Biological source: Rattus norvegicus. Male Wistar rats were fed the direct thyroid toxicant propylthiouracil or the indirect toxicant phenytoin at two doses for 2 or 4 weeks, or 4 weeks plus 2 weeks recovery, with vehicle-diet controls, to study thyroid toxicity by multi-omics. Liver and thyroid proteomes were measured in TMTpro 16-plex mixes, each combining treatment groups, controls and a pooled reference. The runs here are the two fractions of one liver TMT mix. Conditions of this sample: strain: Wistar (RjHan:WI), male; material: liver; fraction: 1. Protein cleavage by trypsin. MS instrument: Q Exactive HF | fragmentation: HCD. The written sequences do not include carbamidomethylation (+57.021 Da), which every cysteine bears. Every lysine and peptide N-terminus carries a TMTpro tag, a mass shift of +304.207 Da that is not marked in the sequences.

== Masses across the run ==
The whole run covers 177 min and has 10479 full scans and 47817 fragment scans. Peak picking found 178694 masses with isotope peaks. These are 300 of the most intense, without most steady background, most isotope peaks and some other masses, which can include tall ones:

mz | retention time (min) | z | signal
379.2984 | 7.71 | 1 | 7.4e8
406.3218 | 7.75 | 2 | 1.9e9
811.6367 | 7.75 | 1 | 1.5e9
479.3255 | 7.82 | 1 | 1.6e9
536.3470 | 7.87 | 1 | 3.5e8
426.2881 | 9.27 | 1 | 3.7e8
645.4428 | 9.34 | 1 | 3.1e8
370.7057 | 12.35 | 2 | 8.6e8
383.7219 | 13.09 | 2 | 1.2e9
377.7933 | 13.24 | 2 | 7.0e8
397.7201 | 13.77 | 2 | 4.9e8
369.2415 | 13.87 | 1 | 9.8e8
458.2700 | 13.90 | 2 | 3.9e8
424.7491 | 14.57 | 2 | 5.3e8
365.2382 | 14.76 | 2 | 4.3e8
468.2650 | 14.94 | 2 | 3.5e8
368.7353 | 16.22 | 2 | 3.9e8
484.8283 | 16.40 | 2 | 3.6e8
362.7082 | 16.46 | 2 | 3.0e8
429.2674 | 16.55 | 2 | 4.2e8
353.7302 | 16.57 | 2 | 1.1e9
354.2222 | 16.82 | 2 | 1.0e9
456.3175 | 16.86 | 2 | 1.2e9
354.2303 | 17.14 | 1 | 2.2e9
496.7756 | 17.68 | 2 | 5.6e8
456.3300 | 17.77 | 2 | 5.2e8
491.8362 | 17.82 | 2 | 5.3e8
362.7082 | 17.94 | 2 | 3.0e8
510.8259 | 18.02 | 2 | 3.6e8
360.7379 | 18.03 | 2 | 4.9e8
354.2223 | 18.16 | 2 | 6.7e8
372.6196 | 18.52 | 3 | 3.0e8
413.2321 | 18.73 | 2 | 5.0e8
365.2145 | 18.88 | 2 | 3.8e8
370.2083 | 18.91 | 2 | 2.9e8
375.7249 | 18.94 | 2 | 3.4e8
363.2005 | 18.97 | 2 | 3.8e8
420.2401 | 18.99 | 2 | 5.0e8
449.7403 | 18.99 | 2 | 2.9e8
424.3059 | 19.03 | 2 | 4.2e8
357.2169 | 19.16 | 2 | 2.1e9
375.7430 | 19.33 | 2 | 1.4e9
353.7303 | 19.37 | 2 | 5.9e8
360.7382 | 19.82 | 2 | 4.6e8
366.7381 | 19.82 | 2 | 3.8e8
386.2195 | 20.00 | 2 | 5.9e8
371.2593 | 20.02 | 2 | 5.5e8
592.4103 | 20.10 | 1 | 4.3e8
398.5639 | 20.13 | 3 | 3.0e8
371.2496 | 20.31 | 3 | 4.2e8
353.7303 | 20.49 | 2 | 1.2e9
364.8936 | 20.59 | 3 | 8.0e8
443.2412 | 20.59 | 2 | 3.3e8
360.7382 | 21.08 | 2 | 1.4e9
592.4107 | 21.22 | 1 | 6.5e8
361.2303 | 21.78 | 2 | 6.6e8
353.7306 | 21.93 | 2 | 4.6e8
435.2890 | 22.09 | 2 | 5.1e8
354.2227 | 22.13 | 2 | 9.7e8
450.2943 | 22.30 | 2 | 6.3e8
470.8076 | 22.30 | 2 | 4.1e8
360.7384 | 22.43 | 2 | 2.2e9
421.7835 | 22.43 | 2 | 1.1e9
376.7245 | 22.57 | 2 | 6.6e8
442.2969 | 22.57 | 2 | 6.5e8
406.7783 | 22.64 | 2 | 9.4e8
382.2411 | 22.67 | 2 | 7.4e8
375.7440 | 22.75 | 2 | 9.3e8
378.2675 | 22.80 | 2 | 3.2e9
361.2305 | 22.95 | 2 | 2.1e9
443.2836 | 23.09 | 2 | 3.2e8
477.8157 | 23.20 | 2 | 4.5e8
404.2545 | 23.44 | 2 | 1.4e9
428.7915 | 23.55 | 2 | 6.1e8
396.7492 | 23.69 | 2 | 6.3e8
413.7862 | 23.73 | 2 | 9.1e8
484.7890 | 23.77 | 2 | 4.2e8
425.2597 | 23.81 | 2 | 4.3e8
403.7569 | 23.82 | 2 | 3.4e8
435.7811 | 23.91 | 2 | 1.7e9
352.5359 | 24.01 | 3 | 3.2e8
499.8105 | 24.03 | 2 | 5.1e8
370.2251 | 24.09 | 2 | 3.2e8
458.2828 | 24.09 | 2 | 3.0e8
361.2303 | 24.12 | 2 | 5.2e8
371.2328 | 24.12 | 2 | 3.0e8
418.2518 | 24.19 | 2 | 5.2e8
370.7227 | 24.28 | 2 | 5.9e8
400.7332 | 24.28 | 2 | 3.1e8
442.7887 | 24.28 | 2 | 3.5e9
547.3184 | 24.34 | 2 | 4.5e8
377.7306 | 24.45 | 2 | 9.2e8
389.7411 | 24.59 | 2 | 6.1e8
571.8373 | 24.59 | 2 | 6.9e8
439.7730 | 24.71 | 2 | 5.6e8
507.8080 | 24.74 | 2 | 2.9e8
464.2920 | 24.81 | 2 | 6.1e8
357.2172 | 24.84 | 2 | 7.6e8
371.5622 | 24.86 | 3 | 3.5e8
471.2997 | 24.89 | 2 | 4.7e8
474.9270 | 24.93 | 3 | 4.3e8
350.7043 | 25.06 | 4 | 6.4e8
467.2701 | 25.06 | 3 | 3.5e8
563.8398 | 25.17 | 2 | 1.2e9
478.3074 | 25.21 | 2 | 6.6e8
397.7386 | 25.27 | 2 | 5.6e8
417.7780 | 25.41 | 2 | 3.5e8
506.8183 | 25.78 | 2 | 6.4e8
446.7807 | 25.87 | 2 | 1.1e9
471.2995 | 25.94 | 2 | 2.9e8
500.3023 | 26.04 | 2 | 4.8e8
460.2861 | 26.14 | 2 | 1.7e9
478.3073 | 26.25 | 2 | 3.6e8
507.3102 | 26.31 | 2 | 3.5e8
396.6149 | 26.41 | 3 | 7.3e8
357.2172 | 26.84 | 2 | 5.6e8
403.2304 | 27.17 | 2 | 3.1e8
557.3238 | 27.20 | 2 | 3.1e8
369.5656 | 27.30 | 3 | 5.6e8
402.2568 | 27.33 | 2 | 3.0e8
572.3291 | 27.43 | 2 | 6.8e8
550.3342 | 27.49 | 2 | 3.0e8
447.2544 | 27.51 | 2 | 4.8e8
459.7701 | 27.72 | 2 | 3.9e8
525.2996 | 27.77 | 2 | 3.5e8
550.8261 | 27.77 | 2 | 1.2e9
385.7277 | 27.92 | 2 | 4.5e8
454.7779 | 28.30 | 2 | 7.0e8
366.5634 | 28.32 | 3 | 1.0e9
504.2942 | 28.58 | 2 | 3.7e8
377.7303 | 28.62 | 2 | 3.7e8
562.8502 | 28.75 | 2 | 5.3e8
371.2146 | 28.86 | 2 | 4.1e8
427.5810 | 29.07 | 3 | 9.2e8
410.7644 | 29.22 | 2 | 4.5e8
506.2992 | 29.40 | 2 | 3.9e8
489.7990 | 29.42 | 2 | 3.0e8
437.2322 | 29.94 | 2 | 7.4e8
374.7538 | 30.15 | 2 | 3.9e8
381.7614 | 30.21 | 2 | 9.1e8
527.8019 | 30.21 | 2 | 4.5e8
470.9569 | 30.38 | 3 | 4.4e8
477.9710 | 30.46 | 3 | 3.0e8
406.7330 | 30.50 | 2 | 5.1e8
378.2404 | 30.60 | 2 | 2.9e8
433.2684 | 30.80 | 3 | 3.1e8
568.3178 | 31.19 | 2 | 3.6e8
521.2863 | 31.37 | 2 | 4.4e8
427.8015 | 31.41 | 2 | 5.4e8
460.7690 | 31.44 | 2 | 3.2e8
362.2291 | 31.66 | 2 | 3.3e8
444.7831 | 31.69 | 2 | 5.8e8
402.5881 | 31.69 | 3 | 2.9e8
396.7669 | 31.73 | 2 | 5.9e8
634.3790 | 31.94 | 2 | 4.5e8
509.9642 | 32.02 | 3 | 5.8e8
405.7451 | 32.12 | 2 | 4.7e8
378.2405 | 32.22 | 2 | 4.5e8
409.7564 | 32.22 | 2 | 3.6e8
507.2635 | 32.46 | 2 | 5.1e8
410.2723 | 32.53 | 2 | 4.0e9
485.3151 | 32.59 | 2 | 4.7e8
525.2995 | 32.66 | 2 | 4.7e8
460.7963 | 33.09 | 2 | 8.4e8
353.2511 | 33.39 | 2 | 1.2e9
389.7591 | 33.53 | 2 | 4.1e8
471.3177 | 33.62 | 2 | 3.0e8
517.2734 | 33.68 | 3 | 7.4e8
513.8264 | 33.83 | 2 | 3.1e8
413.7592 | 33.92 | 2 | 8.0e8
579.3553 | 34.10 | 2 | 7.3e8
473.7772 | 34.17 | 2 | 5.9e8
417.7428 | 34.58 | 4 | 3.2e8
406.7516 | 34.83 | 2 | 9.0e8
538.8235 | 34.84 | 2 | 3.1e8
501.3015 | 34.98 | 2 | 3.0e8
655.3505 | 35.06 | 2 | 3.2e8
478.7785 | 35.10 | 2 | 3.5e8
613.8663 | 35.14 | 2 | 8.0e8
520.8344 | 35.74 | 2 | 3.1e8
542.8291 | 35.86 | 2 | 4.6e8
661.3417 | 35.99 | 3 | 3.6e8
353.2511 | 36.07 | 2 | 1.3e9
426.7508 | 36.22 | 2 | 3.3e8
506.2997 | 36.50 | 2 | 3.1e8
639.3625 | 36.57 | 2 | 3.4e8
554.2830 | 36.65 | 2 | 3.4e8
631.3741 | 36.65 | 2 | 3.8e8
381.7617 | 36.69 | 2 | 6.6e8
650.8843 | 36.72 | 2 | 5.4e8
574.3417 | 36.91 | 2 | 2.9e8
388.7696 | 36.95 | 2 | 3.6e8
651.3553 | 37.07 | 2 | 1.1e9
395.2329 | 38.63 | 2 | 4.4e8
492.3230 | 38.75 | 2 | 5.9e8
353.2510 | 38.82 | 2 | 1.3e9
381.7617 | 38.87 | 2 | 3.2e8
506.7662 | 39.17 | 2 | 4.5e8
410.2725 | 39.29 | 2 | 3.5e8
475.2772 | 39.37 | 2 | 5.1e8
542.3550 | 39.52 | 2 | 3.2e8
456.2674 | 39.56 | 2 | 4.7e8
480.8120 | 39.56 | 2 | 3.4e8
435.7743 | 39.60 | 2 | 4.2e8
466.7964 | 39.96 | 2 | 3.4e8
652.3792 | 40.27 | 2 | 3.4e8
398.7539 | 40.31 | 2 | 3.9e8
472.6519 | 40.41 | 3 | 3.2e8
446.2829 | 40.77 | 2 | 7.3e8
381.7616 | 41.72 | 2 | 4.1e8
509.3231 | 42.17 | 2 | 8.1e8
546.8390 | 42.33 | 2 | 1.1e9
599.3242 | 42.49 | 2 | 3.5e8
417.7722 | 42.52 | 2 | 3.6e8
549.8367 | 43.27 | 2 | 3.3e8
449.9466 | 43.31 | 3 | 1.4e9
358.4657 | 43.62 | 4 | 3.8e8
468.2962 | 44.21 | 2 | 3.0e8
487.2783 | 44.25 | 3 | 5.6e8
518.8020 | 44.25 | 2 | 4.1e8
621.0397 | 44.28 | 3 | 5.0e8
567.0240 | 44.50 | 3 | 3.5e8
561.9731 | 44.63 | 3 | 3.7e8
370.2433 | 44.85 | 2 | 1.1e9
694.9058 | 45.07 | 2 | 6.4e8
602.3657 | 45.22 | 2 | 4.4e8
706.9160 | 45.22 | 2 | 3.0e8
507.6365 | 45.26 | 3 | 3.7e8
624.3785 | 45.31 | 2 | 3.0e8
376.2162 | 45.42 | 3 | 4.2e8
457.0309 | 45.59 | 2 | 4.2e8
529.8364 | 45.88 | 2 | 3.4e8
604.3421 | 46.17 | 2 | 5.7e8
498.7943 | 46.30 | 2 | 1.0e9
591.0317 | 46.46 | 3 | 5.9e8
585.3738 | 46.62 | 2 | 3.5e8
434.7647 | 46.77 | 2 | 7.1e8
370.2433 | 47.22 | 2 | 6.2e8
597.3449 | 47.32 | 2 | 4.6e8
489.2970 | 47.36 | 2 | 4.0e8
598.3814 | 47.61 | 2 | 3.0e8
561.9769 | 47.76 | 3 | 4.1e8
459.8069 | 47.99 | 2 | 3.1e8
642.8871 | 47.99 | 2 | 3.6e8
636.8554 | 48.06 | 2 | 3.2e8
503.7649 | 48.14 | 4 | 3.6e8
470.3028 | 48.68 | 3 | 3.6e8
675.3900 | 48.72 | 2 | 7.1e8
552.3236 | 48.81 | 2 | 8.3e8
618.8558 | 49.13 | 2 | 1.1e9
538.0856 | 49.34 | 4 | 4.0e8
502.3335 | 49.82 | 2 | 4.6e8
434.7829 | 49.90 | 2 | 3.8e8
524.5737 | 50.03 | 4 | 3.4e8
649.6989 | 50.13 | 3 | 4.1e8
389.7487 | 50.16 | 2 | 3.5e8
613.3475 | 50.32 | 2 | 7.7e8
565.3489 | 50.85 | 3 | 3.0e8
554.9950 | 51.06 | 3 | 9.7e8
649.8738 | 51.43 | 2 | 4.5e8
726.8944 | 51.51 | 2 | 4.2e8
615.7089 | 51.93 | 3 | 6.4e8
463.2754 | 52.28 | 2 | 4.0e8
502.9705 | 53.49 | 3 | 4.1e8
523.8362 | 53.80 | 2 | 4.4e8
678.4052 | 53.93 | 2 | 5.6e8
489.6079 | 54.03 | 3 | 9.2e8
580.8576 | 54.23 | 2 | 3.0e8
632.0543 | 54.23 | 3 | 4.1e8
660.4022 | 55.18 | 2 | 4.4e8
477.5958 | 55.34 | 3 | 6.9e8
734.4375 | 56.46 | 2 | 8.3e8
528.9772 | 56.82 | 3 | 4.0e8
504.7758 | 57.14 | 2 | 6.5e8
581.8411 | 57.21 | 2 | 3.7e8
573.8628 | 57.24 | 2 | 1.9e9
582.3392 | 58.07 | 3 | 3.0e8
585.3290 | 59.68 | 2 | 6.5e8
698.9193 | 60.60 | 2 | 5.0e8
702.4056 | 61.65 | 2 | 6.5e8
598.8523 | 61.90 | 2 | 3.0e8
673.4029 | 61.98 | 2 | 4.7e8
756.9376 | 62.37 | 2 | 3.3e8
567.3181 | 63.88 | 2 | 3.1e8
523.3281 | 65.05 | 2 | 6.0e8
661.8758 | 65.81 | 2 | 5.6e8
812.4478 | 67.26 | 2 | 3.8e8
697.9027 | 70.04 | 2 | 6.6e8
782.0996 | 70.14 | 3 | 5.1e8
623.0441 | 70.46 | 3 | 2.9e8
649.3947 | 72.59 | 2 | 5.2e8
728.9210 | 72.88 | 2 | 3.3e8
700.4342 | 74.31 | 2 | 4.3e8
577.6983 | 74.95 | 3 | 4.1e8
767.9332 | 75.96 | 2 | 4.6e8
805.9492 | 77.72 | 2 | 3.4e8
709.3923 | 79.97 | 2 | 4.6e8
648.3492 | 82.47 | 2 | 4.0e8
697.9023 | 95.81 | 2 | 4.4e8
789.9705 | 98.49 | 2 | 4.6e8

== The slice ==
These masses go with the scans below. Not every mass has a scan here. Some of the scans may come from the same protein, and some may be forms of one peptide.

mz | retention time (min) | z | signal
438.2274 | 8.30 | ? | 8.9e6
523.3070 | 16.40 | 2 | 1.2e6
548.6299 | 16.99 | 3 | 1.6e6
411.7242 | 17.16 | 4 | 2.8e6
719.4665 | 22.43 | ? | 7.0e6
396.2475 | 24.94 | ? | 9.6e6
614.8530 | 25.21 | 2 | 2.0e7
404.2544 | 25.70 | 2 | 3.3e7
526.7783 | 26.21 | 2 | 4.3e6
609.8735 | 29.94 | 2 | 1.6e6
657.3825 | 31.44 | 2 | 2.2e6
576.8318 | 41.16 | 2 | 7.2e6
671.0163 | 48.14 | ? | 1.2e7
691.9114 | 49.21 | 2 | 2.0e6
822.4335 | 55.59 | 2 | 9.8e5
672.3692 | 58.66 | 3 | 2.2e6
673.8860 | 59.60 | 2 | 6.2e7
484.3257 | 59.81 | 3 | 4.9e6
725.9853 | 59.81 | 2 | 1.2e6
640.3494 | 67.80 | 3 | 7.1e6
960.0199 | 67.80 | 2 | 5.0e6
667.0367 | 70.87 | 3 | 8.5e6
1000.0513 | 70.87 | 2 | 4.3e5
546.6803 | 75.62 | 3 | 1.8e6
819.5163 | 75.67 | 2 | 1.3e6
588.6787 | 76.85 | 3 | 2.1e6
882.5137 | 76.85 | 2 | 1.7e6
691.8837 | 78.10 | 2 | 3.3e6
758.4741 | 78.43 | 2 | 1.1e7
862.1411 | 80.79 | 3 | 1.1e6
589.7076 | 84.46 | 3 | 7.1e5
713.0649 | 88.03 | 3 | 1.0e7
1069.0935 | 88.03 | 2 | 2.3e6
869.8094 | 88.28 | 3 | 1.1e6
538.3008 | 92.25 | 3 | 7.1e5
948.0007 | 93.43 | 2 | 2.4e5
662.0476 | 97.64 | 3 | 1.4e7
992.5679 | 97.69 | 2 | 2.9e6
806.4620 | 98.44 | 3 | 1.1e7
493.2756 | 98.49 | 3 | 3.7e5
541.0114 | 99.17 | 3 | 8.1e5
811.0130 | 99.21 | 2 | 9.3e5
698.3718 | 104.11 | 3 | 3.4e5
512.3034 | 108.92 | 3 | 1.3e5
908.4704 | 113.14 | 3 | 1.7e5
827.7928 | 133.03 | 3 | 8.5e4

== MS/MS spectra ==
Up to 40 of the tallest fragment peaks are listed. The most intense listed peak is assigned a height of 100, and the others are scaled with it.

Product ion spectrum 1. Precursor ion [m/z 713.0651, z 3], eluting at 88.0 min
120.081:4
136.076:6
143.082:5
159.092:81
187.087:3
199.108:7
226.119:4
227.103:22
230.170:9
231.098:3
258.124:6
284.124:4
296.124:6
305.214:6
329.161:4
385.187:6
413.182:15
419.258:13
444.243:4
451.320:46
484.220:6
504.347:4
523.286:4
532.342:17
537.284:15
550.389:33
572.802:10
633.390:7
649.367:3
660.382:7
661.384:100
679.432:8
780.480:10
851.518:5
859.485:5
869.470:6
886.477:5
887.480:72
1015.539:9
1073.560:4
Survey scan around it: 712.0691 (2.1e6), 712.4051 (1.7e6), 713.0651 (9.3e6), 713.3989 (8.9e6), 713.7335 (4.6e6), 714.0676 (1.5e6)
Peak labels: int. AA = 143.082 | immonium W = 159.092 | int. EP-CO = 199.108 | int. EP = 227.103 | int. TE = 231.098 | int. WA = 258.124 | whole tag = 305.214 | int. WAA = 329.161 | int. PEW = 413.182 | b(1) = 419.258 | y(1) = 451.320 | int. PEWA = 484.220 | a(2) = 504.347 | b(2) = 532.342 | y(2) = 550.389 | a(3) = 633.390 | b(3) = 661.384 | y(3) = 679.432 | y(4) = 780.480 | y(5) = 851.518 | a(5) = 859.485 | b(5)-H2O = 869.470 | b(5) = 887.480 | b(6) = 1073.560
Rank 1: NLEPEWAAAATEVK
Posterior probability: 99%

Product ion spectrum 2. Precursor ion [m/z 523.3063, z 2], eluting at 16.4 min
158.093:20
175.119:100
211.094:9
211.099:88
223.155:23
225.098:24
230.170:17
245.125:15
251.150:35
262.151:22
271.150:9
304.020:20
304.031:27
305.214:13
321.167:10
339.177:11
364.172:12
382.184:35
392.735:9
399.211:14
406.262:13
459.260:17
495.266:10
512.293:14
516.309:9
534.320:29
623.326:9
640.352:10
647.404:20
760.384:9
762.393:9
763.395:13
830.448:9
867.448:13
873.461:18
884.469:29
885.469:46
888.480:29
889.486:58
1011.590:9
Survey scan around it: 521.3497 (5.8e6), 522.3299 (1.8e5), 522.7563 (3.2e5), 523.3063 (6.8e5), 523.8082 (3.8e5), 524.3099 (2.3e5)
Peak labels: y(1)-NH3 = 158.093 | y(1) = 175.119 | y(2)-NH3 = 245.125 | y(2) = 262.151 | whole tag = 305.214 | y(3)-NH3 = 382.184 | b(5)²⁺ = 392.735 | y(3) = 399.211 | b(1) = 406.262 | y(4)-NH3 = 495.266 | y(4) = 512.293 | b(3)-H2O = 516.309 | b(3) = 534.320 | y(6)-NH3 = 623.326 | y(6) = 640.352 | b(4) = 647.404
Rank 1: TGALHSR
Posterior probability: 99%

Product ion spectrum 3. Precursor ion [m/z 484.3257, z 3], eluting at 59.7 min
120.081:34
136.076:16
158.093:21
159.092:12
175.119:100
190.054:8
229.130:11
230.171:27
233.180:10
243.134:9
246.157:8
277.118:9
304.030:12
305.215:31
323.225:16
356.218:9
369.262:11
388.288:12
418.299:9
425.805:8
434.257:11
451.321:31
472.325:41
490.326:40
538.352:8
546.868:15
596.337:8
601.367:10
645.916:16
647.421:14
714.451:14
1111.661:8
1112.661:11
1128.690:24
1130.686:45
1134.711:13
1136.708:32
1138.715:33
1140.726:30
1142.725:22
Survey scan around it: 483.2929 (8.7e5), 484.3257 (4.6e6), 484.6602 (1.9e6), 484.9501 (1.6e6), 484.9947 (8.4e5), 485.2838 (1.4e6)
Peak labels: y(1)-NH3 = 158.093 | y(1) = 175.119 | y(2)-NH3 = 229.130 | y(2) = 246.157 | whole tag = 305.215 | int. IEL = 356.218 | b(1)²⁺ = 369.262 | b(2)²⁺ = 425.805 | y(4) = 472.325 | b(3)²⁺ = 490.326 | b(4)-NH3²⁺ = 538.352 | b(4)²⁺ = 546.868 | y(5) = 601.367 | y(6) = 714.451
Rank 1: KIELLAR
Posterior probability: 99%

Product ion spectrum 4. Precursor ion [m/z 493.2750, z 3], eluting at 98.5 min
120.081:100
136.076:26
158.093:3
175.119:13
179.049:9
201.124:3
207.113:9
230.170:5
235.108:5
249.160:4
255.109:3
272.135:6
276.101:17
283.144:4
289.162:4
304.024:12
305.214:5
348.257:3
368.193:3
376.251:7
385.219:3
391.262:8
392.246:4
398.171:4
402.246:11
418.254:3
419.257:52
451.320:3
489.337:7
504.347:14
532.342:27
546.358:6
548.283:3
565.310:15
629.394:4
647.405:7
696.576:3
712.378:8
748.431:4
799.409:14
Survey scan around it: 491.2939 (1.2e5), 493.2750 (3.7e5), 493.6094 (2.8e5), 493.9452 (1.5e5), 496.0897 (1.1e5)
Peak labels: immonium F = 120.081 | immonium Y = 136.076 | y(1)-NH3 = 158.093 | y(1) = 175.119 | int. FS-CO = 207.113 | int. FS = 235.108 | y(2)-NH3 = 272.135 | y(2) = 289.162 | whole tag = 305.214 | y(3)-NH3 = 385.219 | a(1) = 391.262 | int. SFY = 398.171 | y(3) = 402.246 | b(1) = 419.257 | a(2) = 504.347 | b(2) = 532.342 | y(4)-NH3 = 548.283 | y(4) = 565.310 | y(5) = 712.378 | b(4)-H2O = 748.431 | y(6) = 799.409
Rank 1: NIFSFYLNR
Posterior probability: 99%

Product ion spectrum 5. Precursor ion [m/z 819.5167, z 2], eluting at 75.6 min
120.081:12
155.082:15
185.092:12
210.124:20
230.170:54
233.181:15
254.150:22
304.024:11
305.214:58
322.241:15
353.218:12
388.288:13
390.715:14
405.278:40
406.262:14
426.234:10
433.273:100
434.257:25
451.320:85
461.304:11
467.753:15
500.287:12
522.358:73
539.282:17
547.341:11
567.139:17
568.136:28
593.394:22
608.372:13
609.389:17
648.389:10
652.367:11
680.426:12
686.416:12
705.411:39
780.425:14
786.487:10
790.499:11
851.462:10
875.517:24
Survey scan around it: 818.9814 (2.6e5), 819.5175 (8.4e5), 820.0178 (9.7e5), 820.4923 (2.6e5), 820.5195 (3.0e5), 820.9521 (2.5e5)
Peak labels: immonium F = 120.081 | int. PGV = 254.150 | whole tag = 305.214 | int. PGVV = 353.218 | a(1) = 405.278 | b(1) = 433.273 | y(1) = 451.320 | int. PGVVF = 500.287 | y(2) = 522.358 | y(3) = 593.394 | b(4) = 686.416
Rank 1: QPGVVFIAAK
Posterior probability: 99%

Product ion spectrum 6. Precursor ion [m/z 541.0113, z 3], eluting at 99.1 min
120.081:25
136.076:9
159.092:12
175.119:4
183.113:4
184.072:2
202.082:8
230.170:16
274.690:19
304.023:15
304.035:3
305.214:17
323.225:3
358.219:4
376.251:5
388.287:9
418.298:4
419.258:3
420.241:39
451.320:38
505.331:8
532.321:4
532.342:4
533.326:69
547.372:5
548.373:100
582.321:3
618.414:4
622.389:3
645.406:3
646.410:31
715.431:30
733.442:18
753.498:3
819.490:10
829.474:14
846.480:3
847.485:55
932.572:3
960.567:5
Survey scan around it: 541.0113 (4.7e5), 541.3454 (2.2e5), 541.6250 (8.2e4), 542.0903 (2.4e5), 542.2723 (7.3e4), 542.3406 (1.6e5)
Peak labels: int. SN-H2O = 184.072 | int. SN = 202.082 | y(2)²⁺ = 274.690 | whole tag = 305.214 | b(1) = 420.241 | y(1) = 451.320 | a(2) = 505.331 | b(2) = 533.326 | y(2) = 548.373 | a(3) = 618.414 | b(3) = 646.410 | b(4)-H2O = 715.431 | b(4) = 733.442 | a(5) = 819.490 | b(5)-H2O = 829.474 | b(5) = 847.485 | a(6) = 932.572 | b(6) = 960.567
Rank 1: DILSNLIPK
Posterior probability: 99%

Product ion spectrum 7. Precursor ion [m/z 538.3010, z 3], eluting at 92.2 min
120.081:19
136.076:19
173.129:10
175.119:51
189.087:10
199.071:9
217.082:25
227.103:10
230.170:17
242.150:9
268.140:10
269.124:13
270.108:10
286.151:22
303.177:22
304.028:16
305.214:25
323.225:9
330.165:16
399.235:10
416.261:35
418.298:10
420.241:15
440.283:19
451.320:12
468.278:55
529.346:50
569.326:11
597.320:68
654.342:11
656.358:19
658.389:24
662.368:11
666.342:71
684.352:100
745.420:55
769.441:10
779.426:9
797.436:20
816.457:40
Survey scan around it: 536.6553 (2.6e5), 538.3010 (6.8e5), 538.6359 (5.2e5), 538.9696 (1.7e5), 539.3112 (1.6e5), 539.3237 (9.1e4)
Peak labels: immonium Y = 136.076 | y(1) = 175.119 | int. ES-CO = 189.087 | int. ES-H2O = 199.071 | int. ES = 217.082 | int. LQ = 242.150 | y(2)-NH3 = 286.151 | y(2) = 303.177 | whole tag = 305.214 | int. ESL = 330.165 | y(3)-NH3 = 399.235 | y(3) = 416.261 | a(1) = 440.283 | b(1) = 468.278 | y(4) = 529.346 | a(2) = 569.326 | b(2) = 597.320 | a(3) = 656.358 | y(5) = 658.389 | b(3)-H2O = 666.342 | b(3) = 684.352 | y(6) = 745.420 | a(4) = 769.441 | b(4)-H2O = 779.426 | b(4) = 797.436 | y(7) = 816.457
Rank 1: YESLASELLQR
Posterior probability: 99%

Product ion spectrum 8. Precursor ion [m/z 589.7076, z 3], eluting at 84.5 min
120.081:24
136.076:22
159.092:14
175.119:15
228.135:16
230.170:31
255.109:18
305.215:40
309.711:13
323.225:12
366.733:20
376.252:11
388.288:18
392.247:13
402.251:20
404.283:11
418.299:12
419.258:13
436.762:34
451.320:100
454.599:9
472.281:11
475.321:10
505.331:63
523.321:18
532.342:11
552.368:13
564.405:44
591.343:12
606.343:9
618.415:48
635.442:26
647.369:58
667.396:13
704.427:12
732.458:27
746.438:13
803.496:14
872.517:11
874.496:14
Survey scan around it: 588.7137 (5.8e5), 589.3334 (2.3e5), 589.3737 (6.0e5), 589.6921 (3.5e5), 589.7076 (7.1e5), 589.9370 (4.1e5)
Peak labels: int. LN = 228.135 | whole tag = 305.215 | y(3)-NH3²⁺ = 309.711 | b(1) = 392.247 | y(1) = 451.320 | b(2) = 505.331 | y(2) = 564.405 | b(3) = 618.415 | y(3) = 635.442 | b(4) = 732.458 | b(5) = 803.496 | b(6)-H2O = 872.517
Rank 1: SILNASAAVALK as its M+1 isotope
Posterior probability: 99%

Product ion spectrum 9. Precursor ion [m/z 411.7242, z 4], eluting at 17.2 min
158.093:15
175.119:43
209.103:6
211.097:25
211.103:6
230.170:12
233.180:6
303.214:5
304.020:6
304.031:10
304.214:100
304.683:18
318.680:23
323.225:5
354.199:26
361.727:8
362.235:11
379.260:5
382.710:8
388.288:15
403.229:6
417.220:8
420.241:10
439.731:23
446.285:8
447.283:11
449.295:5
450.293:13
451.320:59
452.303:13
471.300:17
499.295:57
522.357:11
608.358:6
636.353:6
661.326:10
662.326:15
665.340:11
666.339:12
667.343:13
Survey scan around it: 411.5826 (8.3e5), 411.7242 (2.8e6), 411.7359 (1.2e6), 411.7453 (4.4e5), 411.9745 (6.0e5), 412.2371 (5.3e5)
Peak labels: b(3)²⁺ = 318.680 | b(4)²⁺ = 354.199 | b(1) = 362.235 | b(5)²⁺ = 382.710 | b(6)²⁺ = 439.731 | y(1) = 451.320 | a(2) = 471.300 | b(2) = 499.295 | y(2) = 522.357 | a(3) = 608.358 | b(3) = 636.353
Rank 1: GHHAGNEDAK
Posterior probability: 99%

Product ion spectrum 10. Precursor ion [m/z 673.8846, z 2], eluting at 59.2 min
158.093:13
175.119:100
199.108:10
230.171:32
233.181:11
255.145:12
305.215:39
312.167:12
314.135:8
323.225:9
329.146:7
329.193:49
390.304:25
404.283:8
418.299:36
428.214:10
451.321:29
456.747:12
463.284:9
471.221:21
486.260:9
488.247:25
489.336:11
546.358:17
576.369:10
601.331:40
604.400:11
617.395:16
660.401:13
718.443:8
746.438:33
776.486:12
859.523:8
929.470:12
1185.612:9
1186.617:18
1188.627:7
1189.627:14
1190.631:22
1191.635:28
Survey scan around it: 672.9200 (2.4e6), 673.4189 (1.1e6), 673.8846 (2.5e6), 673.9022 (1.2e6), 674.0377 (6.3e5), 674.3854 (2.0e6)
Peak labels: y(1)-NH3 = 158.093 | y(1) = 175.119 | int. PT = 199.108 | whole tag = 305.215 | int. PTD = 314.135 | int. AGAE = 329.146 | a(1) = 390.304 | b(1) = 418.299 | y(4)-NH3 = 471.221 | y(4) = 488.247 | b(2) = 489.336 | b(3) = 546.358 | y(5) = 601.331 | b(4) = 617.395 | a(5) = 718.443 | b(5) = 746.438 | b(6) = 859.523 | y(9) = 929.470
Rank 1: LAGAELPTDR
Posterior probability: 99%

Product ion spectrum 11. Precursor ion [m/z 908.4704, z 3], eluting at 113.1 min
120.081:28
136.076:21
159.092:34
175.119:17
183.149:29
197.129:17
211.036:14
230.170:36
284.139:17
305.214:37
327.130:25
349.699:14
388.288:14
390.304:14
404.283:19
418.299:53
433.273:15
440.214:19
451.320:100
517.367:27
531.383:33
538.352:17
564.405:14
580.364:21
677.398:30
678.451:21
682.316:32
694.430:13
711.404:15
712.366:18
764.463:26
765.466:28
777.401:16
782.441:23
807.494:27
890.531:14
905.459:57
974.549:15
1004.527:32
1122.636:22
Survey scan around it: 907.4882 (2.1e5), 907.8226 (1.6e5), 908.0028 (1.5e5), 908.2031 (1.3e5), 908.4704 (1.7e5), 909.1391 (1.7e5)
Peak labels: immonium F = 120.081 | y(1) = 175.119 | whole tag = 305.214 | b(1) = 433.273 | b(4) = 777.401 | b(6) = 905.459
Rank 1: QEQSAGLKM[Oxidation]STFSSQEGQR
Posterior probability: 15%
Also possible: HQQPLLFM[Oxidation]DLLYNLTPDGMR as its M+1 isotope 10%; HQQPLLFMDLLYNLTPDGM[Oxidation]R as its M+1 isotope 5%

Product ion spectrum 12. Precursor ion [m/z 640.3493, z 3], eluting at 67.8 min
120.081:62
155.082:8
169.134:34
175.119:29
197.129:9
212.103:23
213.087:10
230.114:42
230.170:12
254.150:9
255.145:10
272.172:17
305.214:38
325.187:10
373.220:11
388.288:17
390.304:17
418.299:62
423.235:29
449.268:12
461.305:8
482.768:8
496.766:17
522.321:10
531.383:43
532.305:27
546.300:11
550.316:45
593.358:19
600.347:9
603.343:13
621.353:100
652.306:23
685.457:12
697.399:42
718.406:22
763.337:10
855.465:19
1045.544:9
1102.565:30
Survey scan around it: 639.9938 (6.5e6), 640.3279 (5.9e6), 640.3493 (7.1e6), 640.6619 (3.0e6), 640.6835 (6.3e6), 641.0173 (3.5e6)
Peak labels: immonium F = 120.081 | int. PV-CO = 169.134 | y(1) = 175.119 | int. PV = 197.129 | int. PN = 212.103 | int. PVG = 254.150 | y(2)-NH3 = 255.145 | y(2) = 272.172 | whole tag = 305.214 | int. PNI = 325.187 | y(3) = 373.220 | b(2) = 449.268 | a(3) = 522.321 | b(3)-H2O = 532.305 | b(3) = 550.316 | a(4) = 593.358 | y(5) = 600.347 | b(4)-H2O = 603.343 | b(4) = 621.353 | y(6) = 697.399 | b(5) = 718.406 | y(10) = 1045.544 | y(11) = 1102.565
Rank 1: GSTAPVGGGSFPNITPR
Posterior probability: 99%

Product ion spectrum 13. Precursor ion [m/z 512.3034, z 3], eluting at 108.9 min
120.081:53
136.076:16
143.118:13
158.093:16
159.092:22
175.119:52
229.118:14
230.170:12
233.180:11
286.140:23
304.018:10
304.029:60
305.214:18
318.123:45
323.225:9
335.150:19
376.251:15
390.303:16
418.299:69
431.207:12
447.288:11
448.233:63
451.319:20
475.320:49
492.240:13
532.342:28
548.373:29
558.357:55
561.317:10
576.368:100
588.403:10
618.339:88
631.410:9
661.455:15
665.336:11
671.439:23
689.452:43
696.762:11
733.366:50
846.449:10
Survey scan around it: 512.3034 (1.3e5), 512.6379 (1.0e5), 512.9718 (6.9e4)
Peak labels: y(1)-NH3 = 158.093 | y(1) = 175.119 | int. LD = 229.118 | int. LDG = 286.140 | whole tag = 305.214 | y(2)-NH3 = 318.123 | y(2) = 335.150 | a(1) = 390.303 | b(1) = 418.299 | y(3)-NH3 = 431.207 | y(3) = 448.233 | b(2) = 475.320 | a(3) = 548.373 | b(3)-H2O = 558.357 | y(4) = 561.317 | b(3) = 576.368 | y(5) = 618.339 | a(4) = 661.455 | b(4)-H2O = 671.439 | b(4) = 689.452 | y(6) = 733.366 | y(7) = 846.449
Rank 1: IGTLLDGIICR
Posterior probability: 99%

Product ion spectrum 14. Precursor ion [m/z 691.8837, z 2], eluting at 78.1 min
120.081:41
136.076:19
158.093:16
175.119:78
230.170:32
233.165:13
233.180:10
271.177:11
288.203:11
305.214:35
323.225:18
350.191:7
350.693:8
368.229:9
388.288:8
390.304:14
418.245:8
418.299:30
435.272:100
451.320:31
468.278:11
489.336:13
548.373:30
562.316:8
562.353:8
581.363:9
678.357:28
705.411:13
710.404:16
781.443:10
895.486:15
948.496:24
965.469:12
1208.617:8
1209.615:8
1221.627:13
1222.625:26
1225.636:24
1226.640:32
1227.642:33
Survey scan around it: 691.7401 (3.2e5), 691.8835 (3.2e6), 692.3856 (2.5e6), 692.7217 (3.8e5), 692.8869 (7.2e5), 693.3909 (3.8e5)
Peak labels: immonium F = 120.081 | y(1)-NH3 = 158.093 | y(1) = 175.119 | y(2)-NH3 = 271.177 | y(2) = 288.203 | whole tag = 305.214 | a(1) = 390.304 | y(3)-NH3 = 418.245 | b(1) = 418.299 | y(3) = 435.272 | b(2) = 489.336 | a(3) = 548.373 | y(6) = 678.357 | b(4) = 705.411 | b(7) = 948.496 | y(9) = 965.469
Rank 1: LASEAGDFLR
Posterior probability: 99%

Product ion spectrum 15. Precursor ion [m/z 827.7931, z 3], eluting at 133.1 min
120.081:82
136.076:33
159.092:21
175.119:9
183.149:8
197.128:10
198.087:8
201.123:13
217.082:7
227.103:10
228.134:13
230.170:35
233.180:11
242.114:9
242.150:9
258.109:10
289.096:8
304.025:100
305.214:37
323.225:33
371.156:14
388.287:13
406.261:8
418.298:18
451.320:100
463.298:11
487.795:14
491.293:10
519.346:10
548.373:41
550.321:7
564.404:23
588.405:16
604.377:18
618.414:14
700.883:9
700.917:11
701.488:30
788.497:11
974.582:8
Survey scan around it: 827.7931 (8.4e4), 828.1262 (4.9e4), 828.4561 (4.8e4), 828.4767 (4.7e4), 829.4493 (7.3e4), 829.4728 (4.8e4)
Peak labels: no ion series assigned
Rank 1: no confident match

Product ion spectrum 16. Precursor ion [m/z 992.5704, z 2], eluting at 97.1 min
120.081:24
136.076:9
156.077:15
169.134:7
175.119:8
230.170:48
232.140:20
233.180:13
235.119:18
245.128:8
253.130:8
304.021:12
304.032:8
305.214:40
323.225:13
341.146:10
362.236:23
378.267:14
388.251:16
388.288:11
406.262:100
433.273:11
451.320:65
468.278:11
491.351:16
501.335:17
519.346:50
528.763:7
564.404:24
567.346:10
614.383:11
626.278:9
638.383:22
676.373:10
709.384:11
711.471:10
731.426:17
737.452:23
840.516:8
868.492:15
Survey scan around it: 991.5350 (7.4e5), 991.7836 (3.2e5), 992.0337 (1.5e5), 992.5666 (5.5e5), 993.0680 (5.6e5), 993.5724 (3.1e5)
Peak labels: immonium F = 120.081 | whole tag = 305.214 | int. PDQ = 341.146 | a(1) = 378.267 | b(1) = 406.262 | y(1) = 451.320 | a(2) = 491.351 | b(2)-H2O = 501.335 | b(2) = 519.346 | y(2) = 564.404 | int. PDQGLD = 626.278 | y(3) = 711.471 | b(4) = 731.426 | y(4) = 840.516
Rank 1: TLPDQGLDEFLK
Posterior probability: 99%

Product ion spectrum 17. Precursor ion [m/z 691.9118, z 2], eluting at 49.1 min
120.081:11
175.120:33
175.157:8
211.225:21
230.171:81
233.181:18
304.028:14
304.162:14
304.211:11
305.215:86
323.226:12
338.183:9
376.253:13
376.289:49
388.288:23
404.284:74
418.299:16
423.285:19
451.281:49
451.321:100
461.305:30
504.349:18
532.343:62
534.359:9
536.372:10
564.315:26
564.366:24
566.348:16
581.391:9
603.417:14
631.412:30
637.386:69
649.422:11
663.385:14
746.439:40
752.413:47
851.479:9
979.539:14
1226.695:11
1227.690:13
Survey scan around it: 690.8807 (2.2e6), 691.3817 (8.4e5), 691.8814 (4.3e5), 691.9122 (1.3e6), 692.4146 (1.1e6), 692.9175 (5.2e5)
Peak labels: whole tag = 305.215 | a(1) = 376.289 | b(1) = 404.284 | y(1) = 451.321 | b(2) = 461.305 | a(3) = 504.349 | b(3) = 532.343 | y(2) = 566.348 | a(4) = 603.417 | b(4) = 631.412 | y(3) = 637.386 | b(5) = 746.439 | y(4) = 752.413 | y(5) = 851.479 | y(7) = 979.539
Rank 1: VGAVN[Deamidated]ADK
Posterior probability: 99%

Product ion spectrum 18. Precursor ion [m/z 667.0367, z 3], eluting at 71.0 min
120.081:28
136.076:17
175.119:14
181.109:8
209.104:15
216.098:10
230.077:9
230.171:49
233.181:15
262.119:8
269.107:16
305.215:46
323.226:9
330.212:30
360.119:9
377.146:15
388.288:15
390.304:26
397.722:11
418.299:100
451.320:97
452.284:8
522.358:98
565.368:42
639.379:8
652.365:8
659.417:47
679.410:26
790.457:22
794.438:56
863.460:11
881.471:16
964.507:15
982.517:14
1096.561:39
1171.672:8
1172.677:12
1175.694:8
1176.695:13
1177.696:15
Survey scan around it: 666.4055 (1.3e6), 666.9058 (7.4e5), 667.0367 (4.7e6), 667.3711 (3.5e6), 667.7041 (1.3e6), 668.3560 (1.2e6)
Peak labels: immonium F = 120.081 | int. HA-CO = 181.109 | int. HA = 209.104 | int. TN = 216.098 | int. ND = 230.077 | int. FN = 262.119 | int. MH = 269.107 | whole tag = 305.215 | y(3)²⁺ = 330.212 | int. FND = 377.146 | a(1) = 390.304 | b(1) = 418.299 | y(1) = 451.320 | y(2) = 522.358 | b(2) = 565.368 | y(3) = 659.417 | b(3) = 679.410 | y(4) = 790.457 | b(4) = 794.438 | b(5)-H2O = 863.460 | b(5) = 881.471 | b(6)-H2O = 964.507 | b(6) = 982.517 | b(7) = 1096.561
Rank 1: IFNDSTNIMHAK
Posterior probability: 99%

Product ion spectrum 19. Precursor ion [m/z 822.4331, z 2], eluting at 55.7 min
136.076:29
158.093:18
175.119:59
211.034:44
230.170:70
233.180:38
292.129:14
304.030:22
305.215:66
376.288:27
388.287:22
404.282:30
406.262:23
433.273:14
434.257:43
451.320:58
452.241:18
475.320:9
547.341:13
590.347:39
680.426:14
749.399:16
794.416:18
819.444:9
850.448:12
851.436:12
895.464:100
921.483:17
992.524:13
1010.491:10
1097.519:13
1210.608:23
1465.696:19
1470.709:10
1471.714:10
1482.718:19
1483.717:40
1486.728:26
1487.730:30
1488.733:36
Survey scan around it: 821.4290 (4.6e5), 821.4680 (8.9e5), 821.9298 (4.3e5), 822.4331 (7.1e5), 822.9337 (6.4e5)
Peak labels: immonium Y = 136.076 | y(1)-NH3 = 158.093 | y(1) = 175.119 | whole tag = 305.215 | a(1) = 406.262 | b(1) = 434.257 | b(2) = 547.341 | b(4) = 749.399 | y(7) = 794.416 | b(5) = 850.448 | y(8) = 895.464 | b(6) = 921.483 | b(7) = 992.524 | y(9) = 1010.491 | y(10) = 1097.519 | y(11) = 1210.608
Rank 1: ELSDTAAYQSVR
Posterior probability: 99%

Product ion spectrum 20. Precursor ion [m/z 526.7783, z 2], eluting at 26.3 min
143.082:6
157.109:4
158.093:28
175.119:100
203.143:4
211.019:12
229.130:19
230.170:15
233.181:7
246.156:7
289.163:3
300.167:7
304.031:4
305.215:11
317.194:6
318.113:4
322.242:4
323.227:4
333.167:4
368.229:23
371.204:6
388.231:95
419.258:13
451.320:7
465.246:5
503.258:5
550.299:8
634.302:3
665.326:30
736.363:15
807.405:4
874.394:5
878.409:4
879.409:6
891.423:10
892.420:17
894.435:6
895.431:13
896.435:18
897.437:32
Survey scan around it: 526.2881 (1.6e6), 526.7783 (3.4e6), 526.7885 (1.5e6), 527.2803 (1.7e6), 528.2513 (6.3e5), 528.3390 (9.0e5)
Peak labels: int. AA = 143.082 | y(1)-H2O = 157.109 | y(1)-NH3 = 158.093 | y(1) = 175.119 | y(2)-NH3 = 229.130 | y(2) = 246.156 | y(3)-NH3 = 300.167 | whole tag = 305.215 | y(3) = 317.194 | int. MDA = 318.113 | y(4)-NH3 = 371.204 | y(4) = 388.231 | b(1) = 419.258 | y(5) = 503.258 | b(2) = 550.299 | y(6) = 634.302 | b(3) = 665.326 | b(4) = 736.363 | b(5) = 807.405
Rank 1: NMDAAAR
Posterior probability: 99%

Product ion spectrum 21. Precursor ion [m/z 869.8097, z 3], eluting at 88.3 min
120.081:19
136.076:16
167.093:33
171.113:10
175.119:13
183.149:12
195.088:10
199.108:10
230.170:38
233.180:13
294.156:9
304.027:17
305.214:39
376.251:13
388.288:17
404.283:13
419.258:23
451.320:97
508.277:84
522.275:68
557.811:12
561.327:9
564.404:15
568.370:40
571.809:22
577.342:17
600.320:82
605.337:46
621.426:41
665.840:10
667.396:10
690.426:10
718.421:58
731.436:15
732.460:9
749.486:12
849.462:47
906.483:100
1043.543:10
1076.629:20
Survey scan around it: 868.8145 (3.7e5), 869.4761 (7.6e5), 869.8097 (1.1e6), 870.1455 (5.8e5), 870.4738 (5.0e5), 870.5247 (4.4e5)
Peak labels: int. GH-CO = 167.093 | int. GL = 171.113 | int. GH = 195.088 | int. TP = 199.108 | int. GHV = 294.156 | whole tag = 305.214 | b(1) = 419.258 | y(1) = 451.320 | b(6)²⁺ = 522.275 | y(2) = 564.404 | b(7)²⁺ = 571.809 | a(2) = 577.342 | b(8)²⁺ = 600.320 | b(2) = 605.337 | y(3) = 621.426 | b(9)²⁺ = 665.840 | a(3) = 690.426 | b(3) = 718.421 | y(4)-NH3 = 732.460 | y(4) = 749.486 | b(4) = 849.462 | b(5) = 906.483 | b(6) = 1043.543 | y(7) = 1076.629
Rank 1: NWLMGHVGMVTPTEQGLK as its M+1 isotope
Posterior probability: 99%

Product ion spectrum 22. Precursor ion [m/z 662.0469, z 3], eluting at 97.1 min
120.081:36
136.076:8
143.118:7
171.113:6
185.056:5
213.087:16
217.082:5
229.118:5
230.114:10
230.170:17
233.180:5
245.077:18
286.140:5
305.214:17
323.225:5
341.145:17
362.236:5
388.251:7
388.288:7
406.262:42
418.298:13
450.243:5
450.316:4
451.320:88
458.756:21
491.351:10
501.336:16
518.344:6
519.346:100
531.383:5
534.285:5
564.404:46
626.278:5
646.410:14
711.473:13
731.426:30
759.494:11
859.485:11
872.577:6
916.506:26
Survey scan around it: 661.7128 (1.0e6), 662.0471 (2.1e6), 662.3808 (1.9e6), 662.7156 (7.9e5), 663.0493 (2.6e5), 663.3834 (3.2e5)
The same neutral mass as scan 16, in a different charge state and at about the same time. Shared peaks include that scan's b(1), b(2), b(4), y(1), y(2) and y(3).
Peak labels: immonium F = 120.081 | int. GL-CO = 143.118 | int. GL = 171.113 | int. PD = 213.087 | int. DE-CO = 217.082 | int. LD = 229.118 | int. DE = 245.077 | int. GLD = 286.140 | whole tag = 305.214 | int. PDQ = 341.145 | b(1) = 406.262 | y(1) = 451.320 | a(2) = 491.351 | b(2)-H2O = 501.336 | b(2) = 519.346 | y(2) = 564.404 | int. PDQGLD = 626.278 | y(3) = 711.473 | b(4) = 731.426 | b(5) = 859.485 | b(6) = 916.506
Rank 1: TLPDQGLDEFLK
Posterior probability: 99%

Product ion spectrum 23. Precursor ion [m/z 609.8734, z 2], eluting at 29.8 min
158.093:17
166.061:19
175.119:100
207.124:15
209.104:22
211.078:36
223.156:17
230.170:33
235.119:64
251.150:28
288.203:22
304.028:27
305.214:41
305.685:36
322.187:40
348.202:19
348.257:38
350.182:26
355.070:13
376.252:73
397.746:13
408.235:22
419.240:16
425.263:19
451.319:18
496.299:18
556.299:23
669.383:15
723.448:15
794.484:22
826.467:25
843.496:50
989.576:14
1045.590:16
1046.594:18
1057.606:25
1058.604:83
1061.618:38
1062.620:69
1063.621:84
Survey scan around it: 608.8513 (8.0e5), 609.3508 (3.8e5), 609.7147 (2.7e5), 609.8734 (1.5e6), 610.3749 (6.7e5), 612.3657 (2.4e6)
Peak labels: y(1)-NH3 = 158.093 | y(1) = 175.119 | y(2) = 288.203 | whole tag = 305.214 | int. HLA = 322.187 | int. PHL = 348.202 | a(1) = 348.257 | b(1) = 376.252 | b(5)²⁺ = 397.746 | y(3)-NH3 = 408.235 | int. PHLA = 419.240 | y(3) = 425.263 | y(4) = 496.299 | int. PHLAH = 556.299 | int. PHLAHL = 669.383 | b(4) = 723.448 | b(5) = 794.484 | y(7)-NH3 = 826.467 | y(7) = 843.496
Rank 1: APHLAHLR
Posterior probability: 99%

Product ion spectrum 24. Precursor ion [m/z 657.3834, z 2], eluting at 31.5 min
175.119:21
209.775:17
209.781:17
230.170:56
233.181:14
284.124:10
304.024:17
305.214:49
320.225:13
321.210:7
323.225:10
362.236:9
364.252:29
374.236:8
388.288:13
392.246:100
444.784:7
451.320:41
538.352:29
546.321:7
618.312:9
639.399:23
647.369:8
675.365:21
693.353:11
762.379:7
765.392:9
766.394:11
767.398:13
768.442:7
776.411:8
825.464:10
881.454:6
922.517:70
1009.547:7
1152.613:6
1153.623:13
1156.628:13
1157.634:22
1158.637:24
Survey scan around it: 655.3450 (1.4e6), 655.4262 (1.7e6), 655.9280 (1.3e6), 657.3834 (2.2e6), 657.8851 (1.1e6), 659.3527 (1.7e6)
Peak labels: int. PGE = 284.124 | whole tag = 305.214 | a(1) = 364.252 | b(1) = 392.246 | y(1) = 451.320 | y(2) = 538.352 | b(3) = 546.321 | y(3) = 639.399 | a(4) = 647.369 | b(4) = 675.365 | y(4) = 768.442 | b(5) = 776.411 | y(5) = 825.464 | y(6) = 922.517
Rank 1: SPGETSK
Posterior probability: 99%

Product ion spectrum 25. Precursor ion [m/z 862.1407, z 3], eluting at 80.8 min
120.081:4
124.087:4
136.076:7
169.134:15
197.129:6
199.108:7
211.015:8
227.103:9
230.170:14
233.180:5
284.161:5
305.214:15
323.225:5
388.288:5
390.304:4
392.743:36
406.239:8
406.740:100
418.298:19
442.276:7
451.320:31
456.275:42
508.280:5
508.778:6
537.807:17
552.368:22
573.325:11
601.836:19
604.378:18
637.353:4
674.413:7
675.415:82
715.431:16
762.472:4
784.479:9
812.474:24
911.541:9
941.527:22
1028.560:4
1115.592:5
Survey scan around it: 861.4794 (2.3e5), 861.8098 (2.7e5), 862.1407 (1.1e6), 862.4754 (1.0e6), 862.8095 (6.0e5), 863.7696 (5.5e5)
Peak labels: immonium Y = 136.076 | int. PV-CO = 169.134 | int. PV = 197.129 | int. PE-CO = 199.108 | int. PE = 227.103 | int. PVS = 284.161 | whole tag = 305.214 | a(1) = 390.304 | b(4)²⁺ = 406.740 | b(1) = 418.298 | y(1) = 451.320 | b(5)²⁺ = 456.275 | b(6)²⁺ = 537.807 | y(2) = 552.368 | b(7)²⁺ = 573.325 | b(8)²⁺ = 601.836 | b(2) = 604.378 | b(9)²⁺ = 637.353 | b(3) = 675.415 | y(3) = 715.431 | a(4) = 784.479 | b(4) = 812.474 | b(5) = 911.541 | y(5) = 941.527 | y(6) = 1028.560 | y(7) = 1115.592
Rank 1: LWAHVYAGAPVSSPEYTK
Posterior probability: 99%

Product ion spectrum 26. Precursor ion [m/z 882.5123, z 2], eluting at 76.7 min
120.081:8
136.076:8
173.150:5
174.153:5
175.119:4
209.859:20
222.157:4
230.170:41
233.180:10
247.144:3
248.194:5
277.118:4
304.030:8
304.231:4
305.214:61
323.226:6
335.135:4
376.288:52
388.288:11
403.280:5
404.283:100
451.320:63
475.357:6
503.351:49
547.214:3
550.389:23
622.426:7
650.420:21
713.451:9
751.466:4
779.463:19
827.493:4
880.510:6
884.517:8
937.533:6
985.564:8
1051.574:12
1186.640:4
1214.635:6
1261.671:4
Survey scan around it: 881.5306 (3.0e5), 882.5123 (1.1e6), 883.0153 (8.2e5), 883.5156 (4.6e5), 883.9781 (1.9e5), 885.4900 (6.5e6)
Peak labels: immonium F = 120.081 | immonium Y = 136.076 | int. VF = 247.144 | int. FE = 277.118 | whole tag = 305.214 | int. GNY = 335.135 | a(1) = 376.288 | b(1) = 404.283 | y(1) = 451.320 | a(2) = 475.357 | b(2) = 503.351 | y(2) = 550.389 | a(3) = 622.426 | b(3) = 650.420 | y(3) = 713.451 | a(4) = 751.466 | b(4) = 779.463 | y(4) = 827.493 | b(5) = 880.510 | y(5) = 884.517 | b(6) = 937.533 | y(6) = 985.564 | b(7) = 1051.574 | a(8) = 1186.640 | b(8) = 1214.635 | y(8) = 1261.671
Rank 1: VVFETGNYVK
Posterior probability: 99%

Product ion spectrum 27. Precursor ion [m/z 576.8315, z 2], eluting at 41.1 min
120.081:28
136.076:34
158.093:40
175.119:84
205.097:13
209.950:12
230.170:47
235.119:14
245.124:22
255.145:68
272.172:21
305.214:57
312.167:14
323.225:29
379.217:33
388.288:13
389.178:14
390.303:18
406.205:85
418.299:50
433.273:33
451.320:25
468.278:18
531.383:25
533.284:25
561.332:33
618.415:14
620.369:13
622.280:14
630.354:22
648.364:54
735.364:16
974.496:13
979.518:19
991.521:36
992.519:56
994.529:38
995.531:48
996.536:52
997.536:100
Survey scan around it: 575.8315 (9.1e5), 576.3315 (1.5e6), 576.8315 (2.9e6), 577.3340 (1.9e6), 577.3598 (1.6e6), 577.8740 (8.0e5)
Peak labels: y(1)-NH3 = 158.093 | y(1) = 175.119 | y(2)-NH3 = 245.124 | whole tag = 305.214 | y(4)-NH3 = 389.178 | a(1) = 390.303 | y(4) = 406.205 | b(1) = 418.299 | b(2) = 531.383 | b(3) = 618.415 | y(6) = 622.280 | y(7) = 735.364
Rank 1: LISEGSSR
Posterior probability: 99%

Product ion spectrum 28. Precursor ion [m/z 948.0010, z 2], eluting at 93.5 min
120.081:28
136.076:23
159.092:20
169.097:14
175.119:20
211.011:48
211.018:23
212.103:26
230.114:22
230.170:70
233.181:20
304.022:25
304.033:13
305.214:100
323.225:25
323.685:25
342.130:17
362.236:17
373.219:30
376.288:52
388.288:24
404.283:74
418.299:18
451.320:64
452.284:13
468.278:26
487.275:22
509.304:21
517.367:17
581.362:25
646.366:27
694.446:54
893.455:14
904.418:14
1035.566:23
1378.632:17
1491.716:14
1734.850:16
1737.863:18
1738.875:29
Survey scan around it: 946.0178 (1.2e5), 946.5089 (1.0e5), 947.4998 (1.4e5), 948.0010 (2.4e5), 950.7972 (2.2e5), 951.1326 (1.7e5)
Peak labels: no ion series assigned
Rank 1: not identified

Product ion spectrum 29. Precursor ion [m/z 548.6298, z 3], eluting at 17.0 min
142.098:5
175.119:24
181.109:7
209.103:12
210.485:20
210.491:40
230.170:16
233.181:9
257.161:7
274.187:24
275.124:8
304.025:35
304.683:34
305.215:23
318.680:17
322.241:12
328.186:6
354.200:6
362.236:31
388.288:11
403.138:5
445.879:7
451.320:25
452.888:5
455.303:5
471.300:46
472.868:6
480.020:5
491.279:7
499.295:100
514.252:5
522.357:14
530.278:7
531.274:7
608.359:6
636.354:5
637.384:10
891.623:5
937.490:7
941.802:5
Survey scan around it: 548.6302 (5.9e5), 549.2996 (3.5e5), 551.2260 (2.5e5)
The same neutral mass as scan 9, at another charge and at about the same time. Recurring here: that scan's b(1), b(2), b(3), b(3)²⁺, b(4)²⁺, y(1) and y(2).
Peak labels: int. HA-CO = 181.109 | int. HA = 209.103 | int. HH = 275.124 | whole tag = 305.215 | b(3)²⁺ = 318.680 | b(4)²⁺ = 354.200 | b(1) = 362.236 | y(1) = 451.320 | a(2) = 471.300 | b(2) = 499.295 | y(2) = 522.357 | a(3) = 608.359 | b(3) = 636.354 | y(3) = 637.384 | y(6) = 937.490
Rank 1: GHHAGNEDAK
Posterior probability: 99%

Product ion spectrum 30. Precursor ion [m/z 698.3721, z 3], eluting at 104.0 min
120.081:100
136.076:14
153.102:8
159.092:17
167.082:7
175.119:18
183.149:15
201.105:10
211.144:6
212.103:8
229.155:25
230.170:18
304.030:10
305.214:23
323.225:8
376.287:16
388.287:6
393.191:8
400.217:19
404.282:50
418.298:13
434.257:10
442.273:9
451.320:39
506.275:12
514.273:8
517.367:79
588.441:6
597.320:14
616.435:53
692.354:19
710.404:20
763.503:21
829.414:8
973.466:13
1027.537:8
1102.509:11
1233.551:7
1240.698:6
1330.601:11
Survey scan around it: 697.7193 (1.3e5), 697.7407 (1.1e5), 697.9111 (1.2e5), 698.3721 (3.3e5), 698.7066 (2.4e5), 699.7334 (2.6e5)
Peak labels: immonium F = 120.081 | immonium W = 159.092 | y(1) = 175.119 | whole tag = 305.214 | a(1) = 376.287 | y(3) = 393.191 | b(1) = 404.282 | y(4) = 506.275 | b(2) = 517.367 | a(3) = 588.441 | b(3) = 616.435 | y(5) = 692.354 | b(4) = 763.503 | y(6) = 829.414 | y(8) = 973.466 | y(9) = 1102.509 | y(10) = 1233.551 | y(11) = 1330.601
Rank 1: VLVFPMEGSHWLSMR
Posterior probability: 99%

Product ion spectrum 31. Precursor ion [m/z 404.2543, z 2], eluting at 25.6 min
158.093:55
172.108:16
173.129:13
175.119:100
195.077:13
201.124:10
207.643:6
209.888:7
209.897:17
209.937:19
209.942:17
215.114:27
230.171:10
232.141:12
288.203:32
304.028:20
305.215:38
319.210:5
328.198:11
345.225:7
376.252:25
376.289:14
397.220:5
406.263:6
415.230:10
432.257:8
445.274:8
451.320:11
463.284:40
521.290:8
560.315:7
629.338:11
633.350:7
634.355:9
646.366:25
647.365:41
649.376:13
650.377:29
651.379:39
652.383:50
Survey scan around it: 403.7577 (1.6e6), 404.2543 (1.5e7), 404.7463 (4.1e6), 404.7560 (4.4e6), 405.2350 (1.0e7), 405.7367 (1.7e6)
Peak labels: no ion series assigned
Rank 1: no reliable match

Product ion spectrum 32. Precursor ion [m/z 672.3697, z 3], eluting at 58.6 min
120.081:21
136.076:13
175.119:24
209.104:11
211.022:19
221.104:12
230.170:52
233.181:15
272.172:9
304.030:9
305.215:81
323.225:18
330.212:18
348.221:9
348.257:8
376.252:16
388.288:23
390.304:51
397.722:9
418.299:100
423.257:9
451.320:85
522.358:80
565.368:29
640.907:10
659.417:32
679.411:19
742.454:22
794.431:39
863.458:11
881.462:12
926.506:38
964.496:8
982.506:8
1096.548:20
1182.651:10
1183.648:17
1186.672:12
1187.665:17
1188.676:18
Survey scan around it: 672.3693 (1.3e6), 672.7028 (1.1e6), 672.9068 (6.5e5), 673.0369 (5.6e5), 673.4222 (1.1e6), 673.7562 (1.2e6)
Relative to scan 18, the neutral mass is about 16.00 Da heavier. Recurring here: scan 18's b(2), b(3), b(4), b(5), y(1), y(2), y(3) and y(3)²⁺.
Peak labels: immonium F = 120.081 | int. HA = 209.104 | whole tag = 305.215 | y(3)²⁺ = 330.212 | a(1) = 390.304 | b(1) = 418.299 | y(1) = 451.320 | y(2) = 522.358 | b(2) = 565.368 | y(3) = 659.417 | b(3) = 679.411 | y(4)-CH4SO = 742.454 | b(4) = 794.431 | b(5)-H2O = 863.458 | b(5) = 881.462
Rank 1: IFNDSTNIM[Oxidation]HAK
Posterior probability: 99%

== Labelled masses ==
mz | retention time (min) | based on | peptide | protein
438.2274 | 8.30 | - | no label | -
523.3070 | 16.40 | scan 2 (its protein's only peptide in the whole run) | TGALHSR | Foxl2 (rests on one peptide)
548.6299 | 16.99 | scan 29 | GHHAGNEDAK | Pycr3
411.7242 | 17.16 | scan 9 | GHHAGNEDAK | Pycr3
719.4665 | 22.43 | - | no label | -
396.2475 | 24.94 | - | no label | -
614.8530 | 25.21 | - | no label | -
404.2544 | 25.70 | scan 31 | no label | -
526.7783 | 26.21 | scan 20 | NMDAAAR | Sts
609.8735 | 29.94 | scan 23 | APHLAHLR | Acat2
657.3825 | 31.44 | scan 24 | SPGETSK | Nsfl1c
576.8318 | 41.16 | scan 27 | LISEGSSR | Cyp4f1
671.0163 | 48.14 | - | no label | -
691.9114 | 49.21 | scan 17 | VGAVN[Deamidated]ADK | Pdia6
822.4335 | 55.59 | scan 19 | ELSDTAAYQSVR | Siae
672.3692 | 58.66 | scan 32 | IFNDSTNIM[Oxidation]HAK | Cyp4f1 (or a close relative)
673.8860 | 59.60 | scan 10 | LAGAELPTDR | Sts
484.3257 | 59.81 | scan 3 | KIELLAR | Siae
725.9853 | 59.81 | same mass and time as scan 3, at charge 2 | KIELLAR | Siae
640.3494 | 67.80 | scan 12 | GSTAPVGGGSFPNITPR | Pdia6
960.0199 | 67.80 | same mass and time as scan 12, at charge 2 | GSTAPVGGGSFPNITPR | Pdia6
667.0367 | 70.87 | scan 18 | IFNDSTNIMHAK | Cyp4f1 (or a close relative)
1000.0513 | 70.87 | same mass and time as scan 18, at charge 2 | IFNDSTNIMHAK | Cyp4f1 (or a close relative)
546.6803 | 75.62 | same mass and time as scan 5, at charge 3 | QPGVVFIAAK | Ctsd
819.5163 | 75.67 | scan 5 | QPGVVFIAAK | Ctsd
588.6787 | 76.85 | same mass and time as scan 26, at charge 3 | VVFETGNYVK | Ugt1a5
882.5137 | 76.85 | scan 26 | VVFETGNYVK | Ugt1a5
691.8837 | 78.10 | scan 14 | LASEAGDFLR | Sts
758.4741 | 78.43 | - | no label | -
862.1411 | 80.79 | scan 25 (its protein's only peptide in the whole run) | LWAHVYAGAPVSSPEYTK | Ube2k (rests on one peptide)
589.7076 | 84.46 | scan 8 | SILNASAAVALK as its M+1 isotope | Cyp4f1
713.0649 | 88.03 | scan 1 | NLEPEWAAAATEVK | Pdia6
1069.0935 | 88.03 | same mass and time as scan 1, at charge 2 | NLEPEWAAAATEVK | Pdia6
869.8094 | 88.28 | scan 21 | NWLMGHVGMVTPTEQGLK as its M+1 isotope | Cyp4f1
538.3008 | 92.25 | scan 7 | YESLASELLQR | Ugt1a5 (or a close relative)
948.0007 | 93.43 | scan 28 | no label | -
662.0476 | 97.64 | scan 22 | TLPDQGLDEFLK | Cyp4f1
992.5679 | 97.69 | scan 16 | TLPDQGLDEFLK | Cyp4f1
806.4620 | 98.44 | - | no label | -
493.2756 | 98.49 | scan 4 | NIFSFYLNR | Ctsd
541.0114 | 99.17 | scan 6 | DILSNLIPK | Cs
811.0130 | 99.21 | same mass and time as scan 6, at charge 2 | DILSNLIPK | Cs
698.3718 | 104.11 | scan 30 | VLVFPMEGSHWLSMR | Ugt1a5 (or a close relative)
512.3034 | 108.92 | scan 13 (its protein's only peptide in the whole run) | IGTLLDGIICR | Tprkb (rests on one peptide)
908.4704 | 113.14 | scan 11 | QEQSAGLKM[Oxidation]STFSSQEGQR (only a guess) | -
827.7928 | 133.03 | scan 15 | no label | -

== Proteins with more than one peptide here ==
- Scans 1, 12 and 17: 3 peptides of Protein disulfide-isomerase A6 (Pdia6, Q63081). These scans cover residues 78-85, 195-208 and 393-409 of its 440 residues.
- Scans 3 and 19: 2 peptides of Sialate O-acetylesterase (Siae, P82450). These scans cover residues 142-153 and 438-444 of its 542 residues.
- Scans 4 and 5: 2 peptides of Cathepsin D (Ctsd, P24268). These scans cover residues 180-189 and 222-230 of its 407 residues.
- Scans 7, 26 and 30: 3 peptides of UDP-glucuronosyltransferase 1A5 (Ugt1a5, Q64638). These scans cover residues 28-42, 96-105 and 228-238 of its 531 residues. 2 of the peptides could also come from a close relative.
- Scans 8, 16, 18, 21, 22, 27 and 32: 5 peptides of Cytochrome P450 4F1 (Cyp4f1, P33274). These scans cover residues 58-75, 109-120, 166-177, 181-188 and 277-288 of its 524 residues. 1 of the peptides could also come from a close relative.
- Scans 10, 14 and 20: 3 peptides of Steryl-sulfatase (Sts, P15589). These scans cover residues 263-272, 409-418 and 528-534 of its 577 residues.